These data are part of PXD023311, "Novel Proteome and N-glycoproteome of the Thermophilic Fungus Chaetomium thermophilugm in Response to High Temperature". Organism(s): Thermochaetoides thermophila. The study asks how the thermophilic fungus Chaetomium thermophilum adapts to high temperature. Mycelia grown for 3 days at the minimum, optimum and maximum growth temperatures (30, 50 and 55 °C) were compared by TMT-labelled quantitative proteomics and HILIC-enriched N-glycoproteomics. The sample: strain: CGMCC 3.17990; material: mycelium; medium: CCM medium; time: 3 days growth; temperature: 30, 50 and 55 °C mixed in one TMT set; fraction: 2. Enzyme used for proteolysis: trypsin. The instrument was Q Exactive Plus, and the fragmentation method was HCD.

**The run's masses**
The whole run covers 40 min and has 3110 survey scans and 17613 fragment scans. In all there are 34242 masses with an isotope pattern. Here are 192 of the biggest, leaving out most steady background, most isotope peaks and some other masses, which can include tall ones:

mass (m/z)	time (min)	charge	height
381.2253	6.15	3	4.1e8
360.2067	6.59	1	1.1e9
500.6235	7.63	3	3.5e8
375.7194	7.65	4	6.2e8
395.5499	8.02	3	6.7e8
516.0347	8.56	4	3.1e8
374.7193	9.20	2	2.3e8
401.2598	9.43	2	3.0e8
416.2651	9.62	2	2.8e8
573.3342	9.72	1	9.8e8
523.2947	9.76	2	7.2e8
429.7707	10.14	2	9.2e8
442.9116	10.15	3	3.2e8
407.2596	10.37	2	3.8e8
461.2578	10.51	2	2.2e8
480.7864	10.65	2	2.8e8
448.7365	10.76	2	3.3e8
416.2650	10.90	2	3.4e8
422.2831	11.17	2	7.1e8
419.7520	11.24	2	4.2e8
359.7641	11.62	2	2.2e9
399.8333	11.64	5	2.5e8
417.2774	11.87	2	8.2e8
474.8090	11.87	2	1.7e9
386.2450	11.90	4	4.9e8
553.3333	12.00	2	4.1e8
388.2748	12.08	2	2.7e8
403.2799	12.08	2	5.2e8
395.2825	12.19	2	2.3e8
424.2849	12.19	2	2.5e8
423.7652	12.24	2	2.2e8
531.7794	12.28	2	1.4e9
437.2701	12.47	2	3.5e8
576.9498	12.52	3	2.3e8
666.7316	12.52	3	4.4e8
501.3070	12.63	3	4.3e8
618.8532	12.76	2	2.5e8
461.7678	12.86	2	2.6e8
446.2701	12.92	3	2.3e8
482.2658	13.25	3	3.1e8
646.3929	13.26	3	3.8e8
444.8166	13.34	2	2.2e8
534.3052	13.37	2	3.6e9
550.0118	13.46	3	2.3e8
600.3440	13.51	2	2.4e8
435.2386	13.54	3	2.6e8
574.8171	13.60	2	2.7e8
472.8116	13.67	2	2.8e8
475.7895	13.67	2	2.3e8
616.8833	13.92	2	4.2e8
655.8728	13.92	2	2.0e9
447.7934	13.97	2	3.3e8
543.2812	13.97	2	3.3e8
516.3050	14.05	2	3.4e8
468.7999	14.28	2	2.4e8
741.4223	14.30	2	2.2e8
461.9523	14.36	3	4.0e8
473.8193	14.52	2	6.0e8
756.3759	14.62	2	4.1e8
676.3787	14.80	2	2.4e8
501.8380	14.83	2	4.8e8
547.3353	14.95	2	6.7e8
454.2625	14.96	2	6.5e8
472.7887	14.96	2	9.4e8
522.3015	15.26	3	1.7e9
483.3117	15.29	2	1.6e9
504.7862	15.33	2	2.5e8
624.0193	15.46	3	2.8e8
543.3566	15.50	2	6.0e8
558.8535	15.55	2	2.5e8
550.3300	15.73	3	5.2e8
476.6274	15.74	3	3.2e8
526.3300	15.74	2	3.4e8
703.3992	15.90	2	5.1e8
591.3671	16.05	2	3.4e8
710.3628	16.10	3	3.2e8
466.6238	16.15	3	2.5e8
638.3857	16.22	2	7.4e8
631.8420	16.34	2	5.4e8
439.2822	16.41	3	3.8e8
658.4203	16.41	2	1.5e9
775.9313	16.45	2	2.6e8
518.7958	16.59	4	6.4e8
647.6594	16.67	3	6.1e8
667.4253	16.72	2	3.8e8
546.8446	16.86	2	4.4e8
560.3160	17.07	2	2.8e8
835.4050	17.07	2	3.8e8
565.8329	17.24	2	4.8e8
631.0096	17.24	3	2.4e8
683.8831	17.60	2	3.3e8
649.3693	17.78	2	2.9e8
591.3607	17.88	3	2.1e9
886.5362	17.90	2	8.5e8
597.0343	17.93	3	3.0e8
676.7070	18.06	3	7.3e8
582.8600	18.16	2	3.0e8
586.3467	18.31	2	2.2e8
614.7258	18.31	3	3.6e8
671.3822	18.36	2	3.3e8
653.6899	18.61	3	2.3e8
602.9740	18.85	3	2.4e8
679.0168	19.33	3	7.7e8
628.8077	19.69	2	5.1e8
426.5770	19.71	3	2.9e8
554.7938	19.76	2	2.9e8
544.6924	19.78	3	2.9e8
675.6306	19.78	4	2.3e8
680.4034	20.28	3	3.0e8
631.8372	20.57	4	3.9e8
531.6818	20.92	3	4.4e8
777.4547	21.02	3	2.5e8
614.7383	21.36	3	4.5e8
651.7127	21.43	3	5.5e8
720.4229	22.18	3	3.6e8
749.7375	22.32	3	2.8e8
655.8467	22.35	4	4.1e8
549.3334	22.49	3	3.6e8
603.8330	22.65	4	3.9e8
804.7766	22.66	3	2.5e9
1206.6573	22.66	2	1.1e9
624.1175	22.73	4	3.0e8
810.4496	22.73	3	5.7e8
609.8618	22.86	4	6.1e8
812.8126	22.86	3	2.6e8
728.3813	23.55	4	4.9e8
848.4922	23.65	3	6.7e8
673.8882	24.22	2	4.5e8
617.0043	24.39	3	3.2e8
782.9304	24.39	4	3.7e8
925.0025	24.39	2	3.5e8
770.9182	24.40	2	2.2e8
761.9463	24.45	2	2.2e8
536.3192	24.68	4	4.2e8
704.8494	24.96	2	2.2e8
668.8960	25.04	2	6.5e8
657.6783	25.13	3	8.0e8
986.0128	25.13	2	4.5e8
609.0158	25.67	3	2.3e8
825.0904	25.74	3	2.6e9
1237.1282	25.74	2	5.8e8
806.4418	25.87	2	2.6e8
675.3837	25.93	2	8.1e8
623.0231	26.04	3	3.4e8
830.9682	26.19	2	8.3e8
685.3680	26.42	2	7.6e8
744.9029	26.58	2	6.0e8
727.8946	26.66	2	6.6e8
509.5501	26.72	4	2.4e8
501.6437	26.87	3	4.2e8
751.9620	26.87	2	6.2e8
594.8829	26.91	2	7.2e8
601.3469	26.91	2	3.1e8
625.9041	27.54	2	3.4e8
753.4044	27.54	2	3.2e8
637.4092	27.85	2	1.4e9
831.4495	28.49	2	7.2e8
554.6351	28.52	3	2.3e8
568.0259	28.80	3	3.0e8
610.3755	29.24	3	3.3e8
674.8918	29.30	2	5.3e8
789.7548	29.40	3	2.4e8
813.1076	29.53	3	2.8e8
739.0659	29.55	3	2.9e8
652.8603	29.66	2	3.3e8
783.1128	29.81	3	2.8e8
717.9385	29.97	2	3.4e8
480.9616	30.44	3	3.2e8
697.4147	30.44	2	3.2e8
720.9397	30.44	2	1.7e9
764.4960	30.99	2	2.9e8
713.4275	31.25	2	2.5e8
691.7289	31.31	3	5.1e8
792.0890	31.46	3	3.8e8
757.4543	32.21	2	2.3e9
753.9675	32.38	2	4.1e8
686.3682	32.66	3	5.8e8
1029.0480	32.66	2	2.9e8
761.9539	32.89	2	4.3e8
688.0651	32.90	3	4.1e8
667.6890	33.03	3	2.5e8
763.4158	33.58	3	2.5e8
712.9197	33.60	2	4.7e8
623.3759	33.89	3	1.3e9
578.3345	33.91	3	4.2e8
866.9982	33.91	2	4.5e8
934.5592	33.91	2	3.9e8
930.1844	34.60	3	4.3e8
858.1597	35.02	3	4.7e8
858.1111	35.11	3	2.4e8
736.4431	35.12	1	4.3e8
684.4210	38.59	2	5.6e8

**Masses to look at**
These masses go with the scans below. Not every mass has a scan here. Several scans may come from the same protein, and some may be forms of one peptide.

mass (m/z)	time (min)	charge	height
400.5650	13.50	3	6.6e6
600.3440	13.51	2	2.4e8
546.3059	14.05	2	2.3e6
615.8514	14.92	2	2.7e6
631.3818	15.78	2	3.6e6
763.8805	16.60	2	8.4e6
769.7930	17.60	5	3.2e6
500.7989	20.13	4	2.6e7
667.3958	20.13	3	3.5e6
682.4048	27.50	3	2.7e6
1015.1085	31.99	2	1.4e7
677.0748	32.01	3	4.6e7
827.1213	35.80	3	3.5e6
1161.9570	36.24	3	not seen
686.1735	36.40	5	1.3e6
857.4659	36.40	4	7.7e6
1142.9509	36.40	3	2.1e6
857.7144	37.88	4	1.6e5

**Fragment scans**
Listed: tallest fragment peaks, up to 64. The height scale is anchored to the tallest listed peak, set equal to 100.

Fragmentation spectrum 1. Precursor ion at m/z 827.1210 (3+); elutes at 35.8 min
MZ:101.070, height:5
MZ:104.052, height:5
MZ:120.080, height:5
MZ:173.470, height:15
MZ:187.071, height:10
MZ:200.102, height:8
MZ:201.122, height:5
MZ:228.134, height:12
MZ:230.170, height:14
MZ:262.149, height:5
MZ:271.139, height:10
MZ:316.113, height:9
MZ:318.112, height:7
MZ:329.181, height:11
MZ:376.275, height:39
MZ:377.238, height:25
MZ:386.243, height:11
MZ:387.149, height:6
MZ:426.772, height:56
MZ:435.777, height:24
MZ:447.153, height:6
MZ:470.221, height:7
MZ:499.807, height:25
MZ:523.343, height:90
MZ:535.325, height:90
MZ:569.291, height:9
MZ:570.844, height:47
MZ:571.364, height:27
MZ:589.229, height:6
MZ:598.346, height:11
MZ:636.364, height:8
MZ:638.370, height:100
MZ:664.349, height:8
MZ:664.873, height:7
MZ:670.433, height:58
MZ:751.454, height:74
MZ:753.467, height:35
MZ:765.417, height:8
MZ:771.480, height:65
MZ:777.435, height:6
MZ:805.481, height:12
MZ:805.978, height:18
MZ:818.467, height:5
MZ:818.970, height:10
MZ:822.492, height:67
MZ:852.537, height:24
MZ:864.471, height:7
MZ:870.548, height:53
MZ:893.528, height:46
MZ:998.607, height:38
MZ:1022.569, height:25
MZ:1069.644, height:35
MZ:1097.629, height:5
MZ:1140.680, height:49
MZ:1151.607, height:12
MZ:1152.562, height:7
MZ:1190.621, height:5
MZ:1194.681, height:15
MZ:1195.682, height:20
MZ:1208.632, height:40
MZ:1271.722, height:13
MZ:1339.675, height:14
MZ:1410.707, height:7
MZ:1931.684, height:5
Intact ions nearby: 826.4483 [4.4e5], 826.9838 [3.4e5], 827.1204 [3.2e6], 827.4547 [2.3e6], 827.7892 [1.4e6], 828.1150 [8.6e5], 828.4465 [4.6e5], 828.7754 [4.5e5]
Plausible peptides:
  [TMT6plex]-DLLVTVQAAMGEEAAIDFK[TMT6plex] - confident
From: Eukaryotic translation initiation factor 5A (CTHT_0029800, G0S8G5, Chaetomium thermophilum)
Peak labels:
376.275,y1
523.343,y2
638.370,y3
751.454,y4
822.492,y5
893.528,y6
1022.569,y7
1151.607,y8
1208.632,y9
1339.675,y10
1410.707,y11
571.364,b3
670.433,b4
771.480,b5
870.548,b6
998.607,b7
1069.644,b8
1140.680,b9
1271.722,b10
1190.621,y9-H2O
753.467,b5-H2O
852.537,b6-H2O
187.071,int GE
200.102,int QA
201.122,int VT
228.134,int VQ
271.139,int QAA
316.113,int GEE
318.112,int MGE
329.181,int TVQ
387.149,int GEEA
447.153,int MGEE
101.070,imm. Q
104.052,imm. M
120.080,imm. F
230.170,cleaved tag

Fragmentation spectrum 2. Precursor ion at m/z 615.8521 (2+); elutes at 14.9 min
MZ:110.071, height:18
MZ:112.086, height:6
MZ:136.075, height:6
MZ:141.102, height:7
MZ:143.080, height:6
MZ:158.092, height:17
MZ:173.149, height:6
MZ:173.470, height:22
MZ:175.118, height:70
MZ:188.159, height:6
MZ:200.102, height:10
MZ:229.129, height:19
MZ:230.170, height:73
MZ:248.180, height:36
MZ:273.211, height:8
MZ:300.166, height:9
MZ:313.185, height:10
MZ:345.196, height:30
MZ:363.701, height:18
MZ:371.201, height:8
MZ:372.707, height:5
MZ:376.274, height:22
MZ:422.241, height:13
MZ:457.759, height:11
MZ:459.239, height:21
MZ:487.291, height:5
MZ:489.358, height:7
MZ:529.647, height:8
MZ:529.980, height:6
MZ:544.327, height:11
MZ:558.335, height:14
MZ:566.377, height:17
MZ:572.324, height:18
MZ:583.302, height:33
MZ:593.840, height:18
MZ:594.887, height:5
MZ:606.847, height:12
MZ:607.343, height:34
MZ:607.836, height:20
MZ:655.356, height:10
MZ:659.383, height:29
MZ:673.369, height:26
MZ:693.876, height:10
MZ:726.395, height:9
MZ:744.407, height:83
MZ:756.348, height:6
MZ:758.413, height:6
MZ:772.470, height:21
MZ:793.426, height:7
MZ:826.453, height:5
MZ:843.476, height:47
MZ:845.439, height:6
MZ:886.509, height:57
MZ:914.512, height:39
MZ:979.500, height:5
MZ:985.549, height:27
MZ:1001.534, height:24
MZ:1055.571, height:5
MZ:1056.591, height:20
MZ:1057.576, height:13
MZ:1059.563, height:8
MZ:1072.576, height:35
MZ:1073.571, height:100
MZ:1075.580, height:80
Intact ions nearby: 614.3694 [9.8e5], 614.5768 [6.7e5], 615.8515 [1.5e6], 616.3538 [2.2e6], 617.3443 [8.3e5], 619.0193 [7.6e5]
Plausible peptides:
  [TMT6plex]-DNLTAVAAAR - confident
From: Sin3 binding protein (CTHT_0025370, G0S5Y5, Chaetomium thermophilum)
Peak labels:
175.118,y1
558.335,y6
659.383,y7
772.470,y8
886.509,y9
345.196,b1
459.239,b2
572.324,b3
673.369,b4
744.407,b5
843.476,b6
914.512,b7
985.549,b8
1056.591,b9
158.092,y1-NH3
229.129,y2-NH3
300.166,y3-NH3
371.201,y4-NH3
655.356,b4-H2O
726.395,b5-H2O
826.453,b6-NH3
544.327,a3
606.847,precursor-H2O²⁺
607.343,precursor-NH3²⁺
143.080,int AA
313.185,int AVAA
112.086,imm. R-NH3
230.170,cleaved tag

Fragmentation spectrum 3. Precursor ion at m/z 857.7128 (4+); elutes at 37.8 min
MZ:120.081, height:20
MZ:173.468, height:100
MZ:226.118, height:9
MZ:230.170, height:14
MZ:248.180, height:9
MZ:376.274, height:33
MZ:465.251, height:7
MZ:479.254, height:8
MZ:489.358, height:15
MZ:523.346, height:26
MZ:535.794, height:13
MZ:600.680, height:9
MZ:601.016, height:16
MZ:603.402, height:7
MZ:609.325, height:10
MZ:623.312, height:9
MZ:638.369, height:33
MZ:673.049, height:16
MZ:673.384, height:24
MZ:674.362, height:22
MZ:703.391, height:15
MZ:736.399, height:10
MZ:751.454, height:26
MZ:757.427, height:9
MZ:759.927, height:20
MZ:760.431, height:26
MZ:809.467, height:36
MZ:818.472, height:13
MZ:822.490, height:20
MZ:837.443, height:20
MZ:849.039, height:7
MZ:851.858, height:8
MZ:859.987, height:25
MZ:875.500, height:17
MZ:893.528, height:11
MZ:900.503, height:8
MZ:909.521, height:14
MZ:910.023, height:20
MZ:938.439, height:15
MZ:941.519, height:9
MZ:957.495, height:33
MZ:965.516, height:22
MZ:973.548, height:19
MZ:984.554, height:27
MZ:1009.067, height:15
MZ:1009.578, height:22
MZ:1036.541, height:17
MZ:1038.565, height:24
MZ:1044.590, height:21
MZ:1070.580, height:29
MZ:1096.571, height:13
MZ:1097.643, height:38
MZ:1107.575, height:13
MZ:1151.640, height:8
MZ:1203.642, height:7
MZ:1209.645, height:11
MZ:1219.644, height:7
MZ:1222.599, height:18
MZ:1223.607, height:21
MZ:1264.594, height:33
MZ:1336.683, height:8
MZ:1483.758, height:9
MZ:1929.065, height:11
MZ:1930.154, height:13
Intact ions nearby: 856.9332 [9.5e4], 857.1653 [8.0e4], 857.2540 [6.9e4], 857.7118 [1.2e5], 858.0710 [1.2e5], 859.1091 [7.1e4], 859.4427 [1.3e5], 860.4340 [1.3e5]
Plausible peptides:
  [TMT6plex]-AAFDEGK[TMT6plex]DLLVTVQAAMGEEAAIDFK[TMT6plex] picked at isotope +1 - probable
From: Eukaryotic translation initiation factor 5A (CTHT_0029800, G0S8G5, Chaetomium thermophilum)
Peak labels:
376.274,y1
523.346,y2
638.369,y3
751.454,y4
822.490,y5
893.528,y6
703.391,b9²⁺
759.927,b10²⁺
809.467,b11²⁺
859.987,b12²⁺
909.521,b13²⁺
973.548,b14²⁺
1009.067,b15²⁺
1044.590,b16²⁺
1929.065,b14-NH3
120.081,imm. F
230.170,cleaved tag
760.431,b10²⁺+i
910.023,b13²⁺+i

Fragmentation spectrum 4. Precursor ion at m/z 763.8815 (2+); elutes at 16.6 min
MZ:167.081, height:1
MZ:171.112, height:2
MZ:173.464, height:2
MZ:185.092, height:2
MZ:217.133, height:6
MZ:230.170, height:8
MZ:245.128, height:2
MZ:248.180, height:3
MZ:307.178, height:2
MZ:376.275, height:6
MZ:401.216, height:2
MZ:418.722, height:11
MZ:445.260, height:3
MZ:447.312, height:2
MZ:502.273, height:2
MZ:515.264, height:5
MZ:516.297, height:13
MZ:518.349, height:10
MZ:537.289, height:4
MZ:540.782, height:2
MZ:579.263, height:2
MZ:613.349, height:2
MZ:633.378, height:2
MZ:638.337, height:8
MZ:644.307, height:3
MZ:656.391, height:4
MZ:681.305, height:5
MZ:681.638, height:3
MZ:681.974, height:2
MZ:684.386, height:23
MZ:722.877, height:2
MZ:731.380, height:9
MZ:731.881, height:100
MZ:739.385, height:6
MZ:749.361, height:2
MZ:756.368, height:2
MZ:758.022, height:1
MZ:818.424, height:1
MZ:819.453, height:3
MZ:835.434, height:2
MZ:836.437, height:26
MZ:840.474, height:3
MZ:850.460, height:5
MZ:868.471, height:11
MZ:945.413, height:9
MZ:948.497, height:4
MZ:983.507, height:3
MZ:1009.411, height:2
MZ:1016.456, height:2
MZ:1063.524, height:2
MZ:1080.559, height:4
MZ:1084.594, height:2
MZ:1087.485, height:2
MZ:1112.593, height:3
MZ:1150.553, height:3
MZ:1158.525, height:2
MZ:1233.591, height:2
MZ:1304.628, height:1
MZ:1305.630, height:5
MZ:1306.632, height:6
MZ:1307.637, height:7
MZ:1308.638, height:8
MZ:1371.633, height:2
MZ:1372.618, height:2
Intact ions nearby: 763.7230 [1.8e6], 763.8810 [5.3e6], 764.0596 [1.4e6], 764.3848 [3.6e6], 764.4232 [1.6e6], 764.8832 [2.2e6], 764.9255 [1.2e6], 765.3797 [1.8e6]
Plausible peptides:
  [TMT6plex]-M[Oxidation]SDEWDAAK[TMT6plex] - probable
From: Uncharacterized protein (CTHT_0033870, G0S5W5, Chaetomium thermophilum)
Peak labels:
376.275,y1
447.312,y2
518.349,y3
633.378,y4
819.453,y5
948.497,y6
1063.524,y7
1150.553,y8
579.263,b3
1009.411,b6
515.264,b3-CH4SO
644.307,b4-CH4SO
945.413,b6-CH4SO
1016.456,b7-CH4SO
1087.485,b8-CH4SO
731.881,precursor-CH4SO²⁺
230.170,cleaved tag

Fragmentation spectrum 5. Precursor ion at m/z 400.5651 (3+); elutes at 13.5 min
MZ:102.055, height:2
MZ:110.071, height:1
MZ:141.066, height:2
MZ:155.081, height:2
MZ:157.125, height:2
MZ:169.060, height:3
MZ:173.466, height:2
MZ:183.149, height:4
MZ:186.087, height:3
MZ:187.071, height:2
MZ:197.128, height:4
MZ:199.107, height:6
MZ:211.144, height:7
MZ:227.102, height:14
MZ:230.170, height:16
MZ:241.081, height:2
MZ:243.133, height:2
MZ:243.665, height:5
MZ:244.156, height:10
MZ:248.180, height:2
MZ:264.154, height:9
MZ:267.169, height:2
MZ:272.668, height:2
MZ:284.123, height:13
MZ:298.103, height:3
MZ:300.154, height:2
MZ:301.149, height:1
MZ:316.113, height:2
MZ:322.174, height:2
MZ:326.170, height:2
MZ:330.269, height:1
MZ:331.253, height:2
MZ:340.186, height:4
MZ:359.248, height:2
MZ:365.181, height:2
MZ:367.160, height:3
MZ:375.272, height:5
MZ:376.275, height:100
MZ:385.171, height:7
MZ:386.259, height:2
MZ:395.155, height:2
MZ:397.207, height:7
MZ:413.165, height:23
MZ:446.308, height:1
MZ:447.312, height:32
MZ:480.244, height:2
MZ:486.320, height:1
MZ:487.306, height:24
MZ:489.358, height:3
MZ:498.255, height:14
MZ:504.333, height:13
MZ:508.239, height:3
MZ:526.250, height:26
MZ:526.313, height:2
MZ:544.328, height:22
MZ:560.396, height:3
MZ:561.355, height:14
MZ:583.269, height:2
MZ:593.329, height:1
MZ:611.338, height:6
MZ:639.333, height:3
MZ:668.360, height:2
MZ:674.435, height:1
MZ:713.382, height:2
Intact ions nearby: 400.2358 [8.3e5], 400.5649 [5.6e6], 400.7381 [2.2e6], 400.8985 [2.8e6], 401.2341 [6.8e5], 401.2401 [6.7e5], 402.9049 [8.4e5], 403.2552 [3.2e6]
Plausible peptides:
  LPEGELGQK[TMT6plex] - confident
From: Eukaryotic translation initiation factor 5A (CTHT_0029800, G0S8G5, Chaetomium thermophilum)
Peak labels:
376.275,y1
504.333,y2
561.355,y3
674.435,y4
211.144,b2
340.186,b3
397.207,b4
526.250,b5
639.333,b6
359.248,y1-NH3
486.320,y2-H2O
487.306,y2-NH3
244.156,y2-NH3²⁺
544.328,y3-NH3
272.668,y3-NH3²⁺
322.174,b3-H2O
508.239,b5-H2O
183.149,a2
498.255,a5
611.338,a6
169.060,int EG-H2O
186.087,int GQ
187.071,int EG
199.107,int PE-CO
227.102,int PE
243.133,int EL
284.123,int PEG
298.103,int EGE-H2O
300.154,int GEL
316.113,int EGE
413.165,int PEGE
583.269,int PEGELG
102.055,imm. E
230.170,cleaved tag

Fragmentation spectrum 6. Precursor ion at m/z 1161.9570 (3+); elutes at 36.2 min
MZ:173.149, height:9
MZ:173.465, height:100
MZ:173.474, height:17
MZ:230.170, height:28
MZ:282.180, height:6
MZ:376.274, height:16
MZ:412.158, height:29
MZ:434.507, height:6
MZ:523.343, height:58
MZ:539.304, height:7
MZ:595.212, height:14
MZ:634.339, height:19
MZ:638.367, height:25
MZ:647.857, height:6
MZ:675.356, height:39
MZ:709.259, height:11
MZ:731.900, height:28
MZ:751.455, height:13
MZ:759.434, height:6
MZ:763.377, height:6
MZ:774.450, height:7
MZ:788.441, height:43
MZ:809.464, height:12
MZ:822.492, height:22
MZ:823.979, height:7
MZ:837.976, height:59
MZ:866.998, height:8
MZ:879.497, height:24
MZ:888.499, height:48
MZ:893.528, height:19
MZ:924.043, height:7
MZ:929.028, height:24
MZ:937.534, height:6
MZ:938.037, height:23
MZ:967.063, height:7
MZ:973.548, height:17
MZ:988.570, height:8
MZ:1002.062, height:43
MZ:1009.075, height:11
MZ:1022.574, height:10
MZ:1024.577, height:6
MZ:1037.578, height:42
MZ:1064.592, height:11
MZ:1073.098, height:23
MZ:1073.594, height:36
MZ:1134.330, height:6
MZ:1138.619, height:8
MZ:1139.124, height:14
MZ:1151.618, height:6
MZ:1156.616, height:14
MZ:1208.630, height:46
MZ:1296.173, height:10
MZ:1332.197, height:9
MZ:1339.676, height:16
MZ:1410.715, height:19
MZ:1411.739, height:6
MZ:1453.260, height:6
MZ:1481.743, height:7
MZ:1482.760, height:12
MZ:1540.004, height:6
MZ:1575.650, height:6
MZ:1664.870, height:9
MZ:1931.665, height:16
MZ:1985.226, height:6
Compared with scan 1, this peptide measures about 1004.51 Da heavier. Shared peaks include scan 1's y4, y5, y6, y7, y8, y9, y10 and y11.
Plausible peptides:
  [TMT6plex]-AAFDEGK[TMT6plex]D[Carbamidomethyl]LLVTVQAAMGEEAAIDFK[TMT6plex] - likely
  [TMT6plex]-AAFDE[Carbamidomethyl]GK[TMT6plex]DLLVTVQAAMGEEAAIDFK[TMT6plex] - unlikely
Same sequence; the site is what is uncertain.
From: Eukaryotic translation initiation factor 5A (CTHT_0029800, G0S8G5, Chaetomium thermophilum), if the peptide is right
Peak labels (first sequence):
376.274,y1
523.343,y2
638.367,y3
751.455,y4
822.492,y5
893.528,y6
1022.574,y7
1151.618,y8
1208.630,y9
1339.676,y10
1410.715,y11
1481.743,y12
634.339,b4
763.377,b5
675.356,b8²⁺
731.900,b9²⁺
788.441,b10²⁺
837.976,b11²⁺
888.499,b12²⁺
938.037,b13²⁺
1002.062,b14²⁺
1037.578,b15²⁺
1073.098,b16²⁺
1138.619,b17²⁺
1296.173,b20²⁺
879.497,b12-H2O²⁺
929.028,b13-H2O²⁺
1064.592,b16-NH3²⁺
230.170,cleaved tag
1073.594,b16²⁺+i
1139.124,b17²⁺+i

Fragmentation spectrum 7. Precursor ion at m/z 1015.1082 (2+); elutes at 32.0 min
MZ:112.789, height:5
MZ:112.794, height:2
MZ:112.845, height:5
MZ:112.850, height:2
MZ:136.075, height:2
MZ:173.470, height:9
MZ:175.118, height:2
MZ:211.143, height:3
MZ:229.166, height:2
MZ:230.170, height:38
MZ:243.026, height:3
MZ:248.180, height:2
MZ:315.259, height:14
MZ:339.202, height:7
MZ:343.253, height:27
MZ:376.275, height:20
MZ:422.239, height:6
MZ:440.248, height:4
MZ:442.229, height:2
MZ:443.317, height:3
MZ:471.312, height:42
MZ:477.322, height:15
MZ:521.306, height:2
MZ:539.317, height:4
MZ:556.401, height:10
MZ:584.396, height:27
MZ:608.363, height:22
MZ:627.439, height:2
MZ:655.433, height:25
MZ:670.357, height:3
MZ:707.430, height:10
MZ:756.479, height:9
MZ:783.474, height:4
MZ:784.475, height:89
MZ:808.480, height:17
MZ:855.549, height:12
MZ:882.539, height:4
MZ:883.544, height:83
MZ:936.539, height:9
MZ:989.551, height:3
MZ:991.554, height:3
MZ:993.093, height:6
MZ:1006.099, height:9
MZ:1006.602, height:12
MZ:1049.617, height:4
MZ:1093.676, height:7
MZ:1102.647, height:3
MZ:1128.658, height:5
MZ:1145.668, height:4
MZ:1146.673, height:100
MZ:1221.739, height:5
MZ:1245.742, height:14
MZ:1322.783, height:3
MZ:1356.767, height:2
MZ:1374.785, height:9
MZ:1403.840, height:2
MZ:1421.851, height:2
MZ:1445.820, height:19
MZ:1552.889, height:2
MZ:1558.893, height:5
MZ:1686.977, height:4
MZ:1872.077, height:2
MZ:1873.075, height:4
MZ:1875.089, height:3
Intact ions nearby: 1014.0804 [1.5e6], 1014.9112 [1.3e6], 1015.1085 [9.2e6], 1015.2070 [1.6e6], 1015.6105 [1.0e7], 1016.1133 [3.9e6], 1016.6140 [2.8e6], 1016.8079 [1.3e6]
Plausible peptides:
  [TMT6plex]-IQIAEVPLQTVMTK[TMT6plex] - confident
From: Prohibitin-like protein (CTHT_0006590, G0RYG3, Chaetomium thermophilum)
Peak labels:
376.275,y1
477.322,y2
608.363,y3
707.430,y4
808.480,y5
936.539,y6
1049.617,y7
1146.673,y8
1245.742,y9
1374.785,y10
1445.820,y11
1558.893,y12
1686.977,y13
343.253,b1
471.312,b2
584.396,b3
655.433,b4
784.475,b5
883.544,b6
1093.676,b8
1221.739,b9
1322.783,b10
1421.851,b11
1552.889,b12
1128.658,y8-H2O
1356.767,y10-H2O
1403.840,b11-H2O
315.259,a1
443.317,a2
556.401,a3
627.439,a4
756.479,a5
855.549,a6
1006.099,precursor-H2O²⁺
1006.602,precursor-NH3²⁺
211.143,int PL
339.202,int PLQ
440.248,int PLQT
442.229,int QIAE
539.317,int PLQTV
670.357,int PLQTVM
230.170,cleaved tag

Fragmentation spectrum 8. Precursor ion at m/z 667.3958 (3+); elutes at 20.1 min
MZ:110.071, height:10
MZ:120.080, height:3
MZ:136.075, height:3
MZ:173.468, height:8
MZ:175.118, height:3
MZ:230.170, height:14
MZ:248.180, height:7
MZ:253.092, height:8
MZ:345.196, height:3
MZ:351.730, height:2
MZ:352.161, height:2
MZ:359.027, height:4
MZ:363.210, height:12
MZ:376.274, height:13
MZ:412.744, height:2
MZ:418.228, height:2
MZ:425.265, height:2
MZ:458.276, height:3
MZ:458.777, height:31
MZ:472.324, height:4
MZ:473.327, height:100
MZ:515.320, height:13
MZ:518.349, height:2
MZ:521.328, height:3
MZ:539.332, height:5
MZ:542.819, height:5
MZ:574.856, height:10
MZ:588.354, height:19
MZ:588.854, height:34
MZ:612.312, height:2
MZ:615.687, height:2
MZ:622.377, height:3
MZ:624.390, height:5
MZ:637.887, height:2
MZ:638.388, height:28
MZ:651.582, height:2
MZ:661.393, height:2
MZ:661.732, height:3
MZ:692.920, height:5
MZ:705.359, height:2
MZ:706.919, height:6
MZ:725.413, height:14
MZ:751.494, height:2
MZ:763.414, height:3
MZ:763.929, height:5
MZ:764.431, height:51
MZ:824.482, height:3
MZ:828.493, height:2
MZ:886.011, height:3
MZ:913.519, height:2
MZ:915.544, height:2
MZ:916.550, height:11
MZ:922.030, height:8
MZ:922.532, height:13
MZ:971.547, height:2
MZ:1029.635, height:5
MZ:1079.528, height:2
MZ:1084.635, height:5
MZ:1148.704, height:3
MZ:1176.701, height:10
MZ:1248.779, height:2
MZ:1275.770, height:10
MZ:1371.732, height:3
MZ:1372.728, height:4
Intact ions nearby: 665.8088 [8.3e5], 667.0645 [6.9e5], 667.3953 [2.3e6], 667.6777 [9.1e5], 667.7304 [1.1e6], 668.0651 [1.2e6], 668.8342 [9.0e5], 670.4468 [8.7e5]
Plausible peptides:
  [TMT6plex]-DK[TMT6plex]VDLFVHDPK[TMT6plex] - confident
From: Putative 40S ribosomal protein (CTHT_0018890, G0S2Y0, Chaetomium thermophilum)
Peak labels:
376.274,y1
473.327,y2
588.354,y3
725.413,y4
363.210,y4²⁺
824.482,y5
412.744,y5²⁺
971.547,y6
1084.635,y7
542.819,y7²⁺
828.493,y10²⁺
345.196,b1
351.730,b2²⁺
916.550,b4
458.777,b4²⁺
1029.635,b5
515.320,b5²⁺
1176.701,b6
588.854,b6²⁺
1275.770,b7
638.388,b7²⁺
706.919,b8²⁺
764.431,b9²⁺
1148.704,a6
661.393,precursor-H2O³⁺
253.092,int HD
352.161,int VHD
110.071,imm. H
120.080,imm. F
230.170,cleaved tag
661.732,precursor-H2O³⁺+i

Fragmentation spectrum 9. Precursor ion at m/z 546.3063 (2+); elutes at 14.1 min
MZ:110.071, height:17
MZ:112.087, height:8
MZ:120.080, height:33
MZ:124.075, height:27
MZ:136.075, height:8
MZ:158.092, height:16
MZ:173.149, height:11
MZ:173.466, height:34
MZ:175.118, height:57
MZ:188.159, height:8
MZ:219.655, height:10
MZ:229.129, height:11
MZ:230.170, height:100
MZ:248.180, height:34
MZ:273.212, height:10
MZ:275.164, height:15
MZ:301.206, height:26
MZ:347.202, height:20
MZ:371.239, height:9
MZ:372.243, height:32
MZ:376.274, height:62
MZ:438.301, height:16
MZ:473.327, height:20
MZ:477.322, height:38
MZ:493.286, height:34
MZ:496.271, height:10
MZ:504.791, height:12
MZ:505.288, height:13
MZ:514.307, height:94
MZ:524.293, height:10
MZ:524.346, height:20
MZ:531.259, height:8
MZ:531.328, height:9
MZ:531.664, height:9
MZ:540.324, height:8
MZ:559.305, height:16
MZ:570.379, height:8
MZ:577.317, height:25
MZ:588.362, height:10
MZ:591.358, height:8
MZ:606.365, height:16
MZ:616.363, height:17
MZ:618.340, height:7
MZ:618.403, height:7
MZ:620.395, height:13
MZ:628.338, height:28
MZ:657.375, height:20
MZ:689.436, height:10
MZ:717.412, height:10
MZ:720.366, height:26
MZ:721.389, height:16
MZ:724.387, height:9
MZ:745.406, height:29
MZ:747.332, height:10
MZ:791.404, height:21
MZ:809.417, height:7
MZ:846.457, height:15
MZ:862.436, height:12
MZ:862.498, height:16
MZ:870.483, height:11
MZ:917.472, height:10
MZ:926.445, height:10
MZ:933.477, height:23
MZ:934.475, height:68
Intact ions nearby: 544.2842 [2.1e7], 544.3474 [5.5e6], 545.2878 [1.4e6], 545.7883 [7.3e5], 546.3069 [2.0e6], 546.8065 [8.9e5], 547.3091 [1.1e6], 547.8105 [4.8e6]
Plausible peptides:
  [TMT6plex]-AAPFETAR - confident
From: Uncharacterized protein (CTHT_0033870, G0S5W5, Chaetomium thermophilum)
Peak labels:
175.118,y1
347.202,y3
720.366,y6
791.404,y7
301.206,b1
372.243,b2
616.363,b4
745.406,b5
846.457,b6
158.092,y1-NH3
229.129,y2-NH3
273.212,a1
717.412,a5
112.087,imm. R-NH3
120.080,imm. F
230.170,cleaved tag

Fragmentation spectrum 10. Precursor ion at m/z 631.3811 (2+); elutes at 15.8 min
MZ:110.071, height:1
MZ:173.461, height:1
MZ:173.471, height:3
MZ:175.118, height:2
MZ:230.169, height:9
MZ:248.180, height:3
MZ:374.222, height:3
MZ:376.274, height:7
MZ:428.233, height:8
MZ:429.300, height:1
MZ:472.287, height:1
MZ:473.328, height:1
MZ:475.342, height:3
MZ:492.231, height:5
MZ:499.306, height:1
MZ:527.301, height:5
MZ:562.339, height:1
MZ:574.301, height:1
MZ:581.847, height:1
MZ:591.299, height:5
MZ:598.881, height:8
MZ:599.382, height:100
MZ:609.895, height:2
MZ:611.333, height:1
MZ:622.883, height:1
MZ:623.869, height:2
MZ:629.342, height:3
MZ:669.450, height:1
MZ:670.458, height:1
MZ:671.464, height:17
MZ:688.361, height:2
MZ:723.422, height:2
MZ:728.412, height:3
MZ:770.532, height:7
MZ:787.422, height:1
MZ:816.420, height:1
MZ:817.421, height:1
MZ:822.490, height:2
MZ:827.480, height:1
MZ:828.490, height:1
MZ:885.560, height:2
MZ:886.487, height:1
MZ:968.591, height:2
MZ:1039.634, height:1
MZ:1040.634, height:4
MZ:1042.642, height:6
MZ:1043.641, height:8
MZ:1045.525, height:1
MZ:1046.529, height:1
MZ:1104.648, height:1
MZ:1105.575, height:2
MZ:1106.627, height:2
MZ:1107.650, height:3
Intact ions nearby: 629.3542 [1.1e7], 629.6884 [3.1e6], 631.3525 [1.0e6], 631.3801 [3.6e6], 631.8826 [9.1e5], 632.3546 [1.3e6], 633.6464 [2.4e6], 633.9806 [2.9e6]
Plausible peptides:
  [TMT6plex]-M[Oxidation]DVPVVK[TMT6plex] - confident
From: Eukaryotic translation initiation factor 5A (CTHT_0029800, G0S8G5, Chaetomium thermophilum)
Peak labels:
376.274,y1
475.342,y2
671.464,y4
770.532,y5
885.560,y6
492.231,b2
591.299,b3
787.422,b5
886.487,b6
428.233,b2-CH4SO
527.301,b3-CH4SO
723.422,b5-CH4SO
822.490,b6-CH4SO
599.382,precursor-CH4SO²⁺
230.169,cleaved tag

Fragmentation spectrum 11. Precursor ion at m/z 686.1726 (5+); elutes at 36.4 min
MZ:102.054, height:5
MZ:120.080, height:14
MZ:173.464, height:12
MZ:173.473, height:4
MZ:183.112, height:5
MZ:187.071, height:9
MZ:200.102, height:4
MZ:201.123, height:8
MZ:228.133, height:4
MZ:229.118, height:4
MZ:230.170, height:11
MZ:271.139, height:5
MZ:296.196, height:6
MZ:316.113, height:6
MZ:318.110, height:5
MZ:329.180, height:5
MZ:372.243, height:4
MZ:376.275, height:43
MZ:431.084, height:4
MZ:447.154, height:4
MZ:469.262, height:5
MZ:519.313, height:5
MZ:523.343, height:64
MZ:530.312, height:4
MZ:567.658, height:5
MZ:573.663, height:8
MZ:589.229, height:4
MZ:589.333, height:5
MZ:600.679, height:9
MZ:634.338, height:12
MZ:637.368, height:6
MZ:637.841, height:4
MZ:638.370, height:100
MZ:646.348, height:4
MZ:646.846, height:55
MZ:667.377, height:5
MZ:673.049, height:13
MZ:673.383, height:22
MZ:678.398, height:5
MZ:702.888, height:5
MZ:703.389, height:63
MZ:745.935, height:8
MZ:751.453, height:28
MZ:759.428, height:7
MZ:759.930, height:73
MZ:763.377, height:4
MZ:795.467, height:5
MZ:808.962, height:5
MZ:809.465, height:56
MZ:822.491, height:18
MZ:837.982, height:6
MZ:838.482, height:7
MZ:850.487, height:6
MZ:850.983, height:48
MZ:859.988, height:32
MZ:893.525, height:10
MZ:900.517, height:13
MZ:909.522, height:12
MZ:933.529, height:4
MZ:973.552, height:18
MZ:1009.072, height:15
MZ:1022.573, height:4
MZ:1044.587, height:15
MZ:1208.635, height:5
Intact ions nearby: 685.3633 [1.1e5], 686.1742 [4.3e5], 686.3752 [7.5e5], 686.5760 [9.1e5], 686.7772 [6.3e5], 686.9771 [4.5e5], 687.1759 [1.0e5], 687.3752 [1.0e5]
Against scan 1, this peptide measures about 947.49 Da heavier. Recurring here: scan 1's y1, y2, y3, y4, y5, y6, y7 and y9.
Plausible peptides:
  [TMT6plex]-AAFDEGK[TMT6plex]DLLVTVQAAMGEEAAIDFK[TMT6plex] - confident
From: Eukaryotic translation initiation factor 5A (CTHT_0029800, G0S8G5, Chaetomium thermophilum)
Peak labels:
376.275,y1
523.343,y2
638.370,y3
751.453,y4
822.491,y5
893.525,y6
1022.573,y7
1208.635,y9
372.243,b2
519.313,b3
634.338,b4
763.377,b5
589.333,b7²⁺
646.846,b8²⁺
703.389,b9²⁺
759.930,b10²⁺
809.465,b11²⁺
859.988,b12²⁺
909.522,b13²⁺
973.552,b14²⁺
1009.072,b15²⁺
1044.587,b16²⁺
637.841,b8-H2O²⁺
850.983,b12-H2O²⁺
900.517,b13-H2O²⁺
183.112,int VT-H2O
187.071,int EG
200.102,int QA
201.123,int VT
228.133,int VQ
229.118,int DL
271.139,int QAA
316.113,int GEE
318.110,int MGE
329.180,int TVQ
447.154,int MGEE
530.312,int GK[TMT6plex]D
102.054,imm. E
120.080,imm. F
230.170,cleaved tag

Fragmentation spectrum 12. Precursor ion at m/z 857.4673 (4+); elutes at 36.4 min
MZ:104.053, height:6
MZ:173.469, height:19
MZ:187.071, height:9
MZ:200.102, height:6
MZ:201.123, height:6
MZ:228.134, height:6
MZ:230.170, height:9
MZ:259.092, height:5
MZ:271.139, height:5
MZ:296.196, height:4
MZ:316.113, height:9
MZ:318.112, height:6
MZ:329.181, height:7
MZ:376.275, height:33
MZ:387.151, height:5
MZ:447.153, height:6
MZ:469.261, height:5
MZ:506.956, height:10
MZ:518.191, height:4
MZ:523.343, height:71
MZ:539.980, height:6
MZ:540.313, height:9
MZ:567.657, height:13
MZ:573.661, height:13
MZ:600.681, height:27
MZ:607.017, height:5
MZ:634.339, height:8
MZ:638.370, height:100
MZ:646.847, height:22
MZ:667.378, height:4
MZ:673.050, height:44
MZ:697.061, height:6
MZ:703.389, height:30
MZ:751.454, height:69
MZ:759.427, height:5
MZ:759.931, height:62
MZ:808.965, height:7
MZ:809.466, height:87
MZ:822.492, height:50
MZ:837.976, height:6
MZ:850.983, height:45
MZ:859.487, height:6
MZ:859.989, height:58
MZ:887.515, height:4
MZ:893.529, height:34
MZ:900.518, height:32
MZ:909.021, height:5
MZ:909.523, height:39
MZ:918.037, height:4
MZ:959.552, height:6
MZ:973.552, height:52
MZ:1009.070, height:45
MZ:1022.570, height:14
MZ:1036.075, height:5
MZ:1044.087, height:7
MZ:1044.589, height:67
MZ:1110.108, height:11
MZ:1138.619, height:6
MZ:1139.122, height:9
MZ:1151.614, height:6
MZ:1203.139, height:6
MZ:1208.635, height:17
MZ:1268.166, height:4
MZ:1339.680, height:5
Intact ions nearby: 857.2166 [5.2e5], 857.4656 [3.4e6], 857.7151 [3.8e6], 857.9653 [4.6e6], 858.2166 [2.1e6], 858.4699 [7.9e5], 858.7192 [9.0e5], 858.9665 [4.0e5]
Same neutral mass as scan 11, in a different charge state and at about the same time. Recurring here: that scan's y1, y2, y3, y4, y5, y6, y7 and y9.
Plausible peptides:
  [TMT6plex]-AAFDEGK[TMT6plex]DLLVTVQAAMGEEAAIDFK[TMT6plex] - confident
From: Eukaryotic translation initiation factor 5A (CTHT_0029800, G0S8G5, Chaetomium thermophilum)
Peak labels:
376.275,y1
523.343,y2
638.370,y3
751.454,y4
822.492,y5
893.529,y6
1022.570,y7
1151.614,y8
1208.635,y9
1339.680,y10
634.339,b4
646.847,b8²⁺
703.389,b9²⁺
759.931,b10²⁺
809.466,b11²⁺
859.989,b12²⁺
909.523,b13²⁺
973.552,b14²⁺
1009.070,b15²⁺
1044.589,b16²⁺
1110.108,b17²⁺
1138.619,b18²⁺
1203.139,b19²⁺
850.983,b12-H2O²⁺
900.518,b13-H2O²⁺
1036.075,b16-NH3²⁺
187.071,int EG
200.102,int QA
201.123,int VT
228.134,int VQ
259.092,int EE
271.139,int QAA
316.113,int GEE
318.112,int MGE
329.181,int TVQ
387.151,int GEEA
447.153,int MGEE
104.053,imm. M
230.170,cleaved tag
1139.122,b18²⁺+i

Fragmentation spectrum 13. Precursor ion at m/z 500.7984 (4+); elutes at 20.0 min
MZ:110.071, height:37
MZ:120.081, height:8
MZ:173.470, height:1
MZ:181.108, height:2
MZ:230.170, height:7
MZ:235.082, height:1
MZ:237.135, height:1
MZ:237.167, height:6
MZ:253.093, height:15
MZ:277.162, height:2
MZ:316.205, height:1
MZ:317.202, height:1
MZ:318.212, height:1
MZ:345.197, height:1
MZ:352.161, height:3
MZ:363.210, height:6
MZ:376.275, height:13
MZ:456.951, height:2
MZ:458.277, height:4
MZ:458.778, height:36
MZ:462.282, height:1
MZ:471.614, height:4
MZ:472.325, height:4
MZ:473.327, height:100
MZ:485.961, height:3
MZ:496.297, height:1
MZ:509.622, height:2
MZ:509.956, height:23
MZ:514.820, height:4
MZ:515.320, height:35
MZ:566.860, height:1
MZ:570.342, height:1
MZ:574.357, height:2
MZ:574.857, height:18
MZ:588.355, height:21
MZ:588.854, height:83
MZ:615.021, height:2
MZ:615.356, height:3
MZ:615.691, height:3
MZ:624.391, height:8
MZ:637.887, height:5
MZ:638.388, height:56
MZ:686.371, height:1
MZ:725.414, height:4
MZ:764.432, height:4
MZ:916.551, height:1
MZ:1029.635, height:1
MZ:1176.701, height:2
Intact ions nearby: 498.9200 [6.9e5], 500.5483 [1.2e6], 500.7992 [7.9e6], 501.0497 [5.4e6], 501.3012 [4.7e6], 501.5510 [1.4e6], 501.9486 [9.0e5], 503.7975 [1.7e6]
The same neutral mass as scan 8, at another charge and at about the same time. The peaks in common include that scan's b6²⁺, b7²⁺, b9²⁺, y1, y2, y3, y4 and y4²⁺.
Plausible peptides:
  [TMT6plex]-DK[TMT6plex]VDLFVHDPK[TMT6plex] - confident
From: Putative 40S ribosomal protein (CTHT_0018890, G0S2Y0, Chaetomium thermophilum)
Peak labels:
376.275,y1
473.327,y2
237.167,y2²⁺
588.355,y3
725.414,y4
363.210,y4²⁺
345.197,b1
916.551,b4
458.778,b4²⁺
1029.635,b5
515.320,b5²⁺
1176.701,b6
588.854,b6²⁺
638.388,b7²⁺
471.614,b8³⁺
764.432,b9²⁺
509.956,b9³⁺
570.342,y3-H2O
317.202,a1
496.297,precursor-H2O⁴⁺
237.135,int VH
253.093,int HD
352.161,int VHD
110.071,imm. H
120.081,imm. F
230.170,cleaved tag

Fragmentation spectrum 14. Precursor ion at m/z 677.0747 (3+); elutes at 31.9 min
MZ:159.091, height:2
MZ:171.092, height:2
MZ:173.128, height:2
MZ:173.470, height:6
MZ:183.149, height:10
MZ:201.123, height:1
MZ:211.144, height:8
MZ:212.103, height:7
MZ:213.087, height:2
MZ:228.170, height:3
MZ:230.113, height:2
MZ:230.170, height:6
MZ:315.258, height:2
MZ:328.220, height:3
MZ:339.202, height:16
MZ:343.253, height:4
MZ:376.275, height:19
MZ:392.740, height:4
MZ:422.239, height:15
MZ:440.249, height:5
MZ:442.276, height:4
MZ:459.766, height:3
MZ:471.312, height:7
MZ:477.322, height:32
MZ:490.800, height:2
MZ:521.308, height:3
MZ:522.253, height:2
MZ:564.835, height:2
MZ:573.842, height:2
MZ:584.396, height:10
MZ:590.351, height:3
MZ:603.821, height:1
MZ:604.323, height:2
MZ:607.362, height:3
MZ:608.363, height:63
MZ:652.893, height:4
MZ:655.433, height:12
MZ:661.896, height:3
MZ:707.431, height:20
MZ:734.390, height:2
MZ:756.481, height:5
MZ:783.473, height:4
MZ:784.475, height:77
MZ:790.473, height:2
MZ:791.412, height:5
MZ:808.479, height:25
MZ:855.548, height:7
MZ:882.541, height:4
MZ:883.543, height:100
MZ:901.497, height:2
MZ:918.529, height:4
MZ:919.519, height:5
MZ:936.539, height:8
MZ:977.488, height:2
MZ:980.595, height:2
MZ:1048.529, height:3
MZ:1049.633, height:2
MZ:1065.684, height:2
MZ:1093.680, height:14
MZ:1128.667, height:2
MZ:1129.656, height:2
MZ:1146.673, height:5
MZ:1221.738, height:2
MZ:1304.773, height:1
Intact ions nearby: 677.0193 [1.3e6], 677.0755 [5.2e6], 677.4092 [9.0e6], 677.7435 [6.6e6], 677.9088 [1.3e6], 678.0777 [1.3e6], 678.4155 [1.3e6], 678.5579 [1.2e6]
The same neutral mass as scan 7, in a different charge state and at about the same time. Shared peaks include that scan's b9, y1, y2, y3, y4, y5, y6 and y8.
Plausible peptides:
  [TMT6plex]-IQIAEVPLQTVMTK[TMT6plex] - confident
From: Prohibitin-like protein (CTHT_0006590, G0RYG3, Chaetomium thermophilum)
Peak labels:
376.275,y1
477.322,y2
608.363,y3
707.431,y4
808.479,y5
936.539,y6
1146.673,y8
573.842,y8²⁺
343.253,b1
471.312,b2
584.396,b3
655.433,b4
784.475,b5
883.543,b6
980.595,b7
1093.680,b8
1221.738,b9
590.351,y3-H2O
790.473,y5-H2O
918.529,y6-H2O
459.766,y6-H2O²⁺
1128.667,y8-H2O
1129.656,y8-NH3
564.835,y8-H2O²⁺
1304.773,b10-H2O
315.258,a1
756.481,a5
855.548,a6
1065.684,a8
173.128,int TV-CO
183.149,int PL-CO
201.123,int TV
211.144,int PL
212.103,int QT-H2O
230.113,int QT
339.202,int PLQ
440.249,int PLQT
230.170,cleaved tag

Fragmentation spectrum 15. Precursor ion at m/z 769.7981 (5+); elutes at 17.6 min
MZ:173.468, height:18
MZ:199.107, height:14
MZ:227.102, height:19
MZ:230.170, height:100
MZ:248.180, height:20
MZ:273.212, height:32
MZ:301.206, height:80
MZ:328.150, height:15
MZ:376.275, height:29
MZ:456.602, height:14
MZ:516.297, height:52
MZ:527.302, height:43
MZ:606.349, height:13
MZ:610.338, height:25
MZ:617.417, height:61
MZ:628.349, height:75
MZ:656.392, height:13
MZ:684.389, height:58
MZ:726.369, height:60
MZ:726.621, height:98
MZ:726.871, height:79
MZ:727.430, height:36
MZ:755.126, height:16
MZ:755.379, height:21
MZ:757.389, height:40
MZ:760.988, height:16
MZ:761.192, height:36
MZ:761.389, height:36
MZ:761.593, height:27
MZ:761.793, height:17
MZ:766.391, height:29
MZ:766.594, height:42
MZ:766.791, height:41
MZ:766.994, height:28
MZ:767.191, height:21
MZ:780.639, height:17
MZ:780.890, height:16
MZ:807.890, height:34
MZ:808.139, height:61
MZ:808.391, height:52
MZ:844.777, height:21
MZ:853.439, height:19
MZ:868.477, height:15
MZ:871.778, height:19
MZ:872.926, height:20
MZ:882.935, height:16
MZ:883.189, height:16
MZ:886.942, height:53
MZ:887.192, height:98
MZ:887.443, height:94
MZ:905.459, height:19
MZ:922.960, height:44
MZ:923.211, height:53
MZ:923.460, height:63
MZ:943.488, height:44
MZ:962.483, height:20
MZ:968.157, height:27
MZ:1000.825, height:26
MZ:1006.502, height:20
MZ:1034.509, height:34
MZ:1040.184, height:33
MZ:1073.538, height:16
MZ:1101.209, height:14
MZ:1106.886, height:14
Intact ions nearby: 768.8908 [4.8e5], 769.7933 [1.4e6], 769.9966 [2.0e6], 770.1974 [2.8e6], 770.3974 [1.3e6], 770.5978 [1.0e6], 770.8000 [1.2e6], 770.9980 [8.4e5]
Plausible peptides:
  [TMT6plex]-APETVTN[Deamidated]GNTGFRPQANMTMERPRPEDLQK[TMT6plex] - possible
  [TMT6plex]-APETVTNGNTGFRPQANMTMERPRPEDLQK[TMT6plex] picked at isotope +1 - possible
Either deamidation, or the instrument picked a heavier isotope.
From: Prohibitin-like protein (CTHT_0006590, G0RYG3, Chaetomium thermophilum)
Peak labels (first sequence):
376.275,y1
617.417,y3
606.349,y8²⁺
456.602,y9³⁺
757.389,y17³⁺
968.157,y23³⁺
1006.502,y24³⁺
1040.184,y25³⁺
1106.886,y27³⁺
301.206,b1
527.302,b3
628.349,b4
943.488,b7
610.338,b4-H2O
273.212,a1
766.391,precursor-NH3⁵⁺
328.150,int PET
230.170,cleaved tag
766.594,precursor-NH3⁵⁺+i
766.791,precursor-NH3⁵⁺+2i
766.994,precursor-NH3⁵⁺+3i

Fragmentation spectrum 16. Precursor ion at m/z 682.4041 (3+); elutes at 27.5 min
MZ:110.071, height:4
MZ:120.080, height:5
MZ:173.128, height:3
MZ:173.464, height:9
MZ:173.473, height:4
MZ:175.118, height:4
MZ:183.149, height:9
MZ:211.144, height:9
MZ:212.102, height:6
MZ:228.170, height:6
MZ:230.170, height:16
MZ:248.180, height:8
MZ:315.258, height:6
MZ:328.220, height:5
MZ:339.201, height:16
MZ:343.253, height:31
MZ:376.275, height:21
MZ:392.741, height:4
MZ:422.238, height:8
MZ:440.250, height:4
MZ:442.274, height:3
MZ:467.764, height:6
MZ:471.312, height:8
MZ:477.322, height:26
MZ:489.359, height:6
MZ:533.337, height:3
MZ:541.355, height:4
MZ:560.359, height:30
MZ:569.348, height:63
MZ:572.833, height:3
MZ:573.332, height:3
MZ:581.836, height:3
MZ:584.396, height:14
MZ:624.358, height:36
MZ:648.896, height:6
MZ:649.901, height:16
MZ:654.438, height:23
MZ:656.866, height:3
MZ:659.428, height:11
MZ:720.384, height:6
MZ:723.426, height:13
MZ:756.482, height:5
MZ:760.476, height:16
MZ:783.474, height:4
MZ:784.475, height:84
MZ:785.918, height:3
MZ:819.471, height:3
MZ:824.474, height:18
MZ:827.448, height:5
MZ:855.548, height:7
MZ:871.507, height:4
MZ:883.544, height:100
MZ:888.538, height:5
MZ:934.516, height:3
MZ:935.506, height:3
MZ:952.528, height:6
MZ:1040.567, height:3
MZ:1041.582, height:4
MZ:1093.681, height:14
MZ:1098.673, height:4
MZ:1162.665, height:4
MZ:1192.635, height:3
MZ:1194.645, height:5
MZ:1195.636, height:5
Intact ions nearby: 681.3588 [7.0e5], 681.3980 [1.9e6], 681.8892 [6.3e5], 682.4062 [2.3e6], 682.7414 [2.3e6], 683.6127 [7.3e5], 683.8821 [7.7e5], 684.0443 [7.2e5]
Compared with scan 14, the neutral mass is about 15.99 Da heavier. The peaks in common include scan 14's b1, b2, b3, b5, b6, b8, y1 and y2. Shifted by that mass: scan 14's y3 to 624.358, y4 to 723.426, y5 to 824.474, y6 to 952.528, y8 to 1162.665.
Plausible peptides:
  [TMT6plex]-IQIAEVPLQTVM[Oxidation]TK[TMT6plex] - confident
From: Prohibitin-like protein (CTHT_0006590, G0RYG3, Chaetomium thermophilum)
Peak labels:
376.275,y1
477.322,y2
624.358,y3
723.426,y4
824.474,y5
952.528,y6
1162.665,y8
581.836,y8²⁺
343.253,b1
471.312,b2
584.396,b3
784.475,b5
883.544,b6
1093.681,b8
560.359,y3-CH4SO
659.428,y4-CH4SO
760.476,y5-CH4SO
888.538,y6-CH4SO
934.516,y6-H2O
935.506,y6-NH3
467.764,y6-H2O²⁺
1098.673,y8-CH4SO
572.833,y8-H2O²⁺
315.258,a1
756.482,a5
855.548,a6
183.149,int PL-CO
211.144,int PL
339.201,int PLQ
440.250,int PLQT
230.170,cleaved tag
573.332,y8-H2O²⁺+i

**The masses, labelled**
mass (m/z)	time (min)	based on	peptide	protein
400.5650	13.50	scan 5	LPEGELGQK[TMT6plex]	Eukaryotic translation initiation factor 5A (G0S8G5)
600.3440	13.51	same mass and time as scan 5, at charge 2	LPEGELGQK[TMT6plex]	Eukaryotic translation initiation factor 5A (G0S8G5)
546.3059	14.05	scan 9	[TMT6plex]-AAPFETAR	Uncharacterized protein (G0S5W5)
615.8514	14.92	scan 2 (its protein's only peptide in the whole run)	[TMT6plex]-DNLTAVAAAR	Sin3 binding protein (G0S5Y5) (rests on one peptide)
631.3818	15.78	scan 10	[TMT6plex]-M[Oxidation]DVPVVK[TMT6plex]	Eukaryotic translation initiation factor 5A (G0S8G5)
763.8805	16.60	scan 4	[TMT6plex]-M[Oxidation]SDEWDAAK[TMT6plex]	Uncharacterized protein (G0S5W5)
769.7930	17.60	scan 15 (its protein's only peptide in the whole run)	[TMT6plex]-APETVTN[Deamidated]GNTGFRPQANMTMERPRPEDLQK[TMT6plex] (uncertain)	Prohibitin-like protein (G0RYG3) (rests on one peptide)
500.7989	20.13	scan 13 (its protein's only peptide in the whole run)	[TMT6plex]-DK[TMT6plex]VDLFVHDPK[TMT6plex]	Putative 40S ribosomal protein (G0S2Y0) (rests on one peptide)
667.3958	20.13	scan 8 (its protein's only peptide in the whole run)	[TMT6plex]-DK[TMT6plex]VDLFVHDPK[TMT6plex]	Putative 40S ribosomal protein (G0S2Y0) (rests on one peptide)
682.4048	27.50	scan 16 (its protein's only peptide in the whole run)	[TMT6plex]-IQIAEVPLQTVM[Oxidation]TK[TMT6plex]	Prohibitin-like protein (G0RYG3) (rests on one peptide)
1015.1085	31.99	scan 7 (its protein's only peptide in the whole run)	[TMT6plex]-IQIAEVPLQTVMTK[TMT6plex]	Prohibitin-like protein (G0RYG3) (rests on one peptide)
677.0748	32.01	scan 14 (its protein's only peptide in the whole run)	[TMT6plex]-IQIAEVPLQTVMTK[TMT6plex]	Prohibitin-like protein (G0RYG3) (rests on one peptide)
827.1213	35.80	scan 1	[TMT6plex]-DLLVTVQAAMGEEAAIDFK[TMT6plex]	Eukaryotic translation initiation factor 5A (G0S8G5)
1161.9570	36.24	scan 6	[TMT6plex]-AAFDEGK[TMT6plex]D[Carbamidomethyl]LLVTVQAAMGEEAAIDFK[TMT6plex] (uncertain)	Eukaryotic translation initiation factor 5A (G0S8G5), if the peptide is right
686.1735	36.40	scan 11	[TMT6plex]-AAFDEGK[TMT6plex]DLLVTVQAAMGEEAAIDFK[TMT6plex]	Eukaryotic translation initiation factor 5A (G0S8G5)
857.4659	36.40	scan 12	[TMT6plex]-AAFDEGK[TMT6plex]DLLVTVQAAMGEEAAIDFK[TMT6plex]	Eukaryotic translation initiation factor 5A (G0S8G5)
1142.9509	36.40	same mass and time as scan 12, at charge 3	[TMT6plex]-AAFDEGK[TMT6plex]DLLVTVQAAMGEEAAIDFK[TMT6plex]	Eukaryotic translation initiation factor 5A (G0S8G5)
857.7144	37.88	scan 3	[TMT6plex]-AAFDEGK[TMT6plex]DLLVTVQAAMGEEAAIDFK[TMT6plex] picked at isotope +1	Eukaryotic translation initiation factor 5A (G0S8G5)

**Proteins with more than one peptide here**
- Scans 1, 3, 5, 10, 11 and 12: 4 peptides of Eukaryotic translation initiation factor 5A (CTHT_0029800, G0S8G5, Chaetomium thermophilum). These scans cover residues 83-89, 119-127 and 130-155 of its 160 residues. Scan 6 may belong here too.
- Scans 4 and 9: 2 peptides of Uncharacterized protein (CTHT_0033870, G0S5W5, Chaetomium thermophilum). These scans cover residues 2-9 and 54-62 of its 109 residues.
- Scans 7, 14, 15 and 16: 2 peptides of Prohibitin-like protein (CTHT_0006590, G0RYG3, Chaetomium thermophilum). These scans cover residues 14-43 and 128-141 of its 361 residues.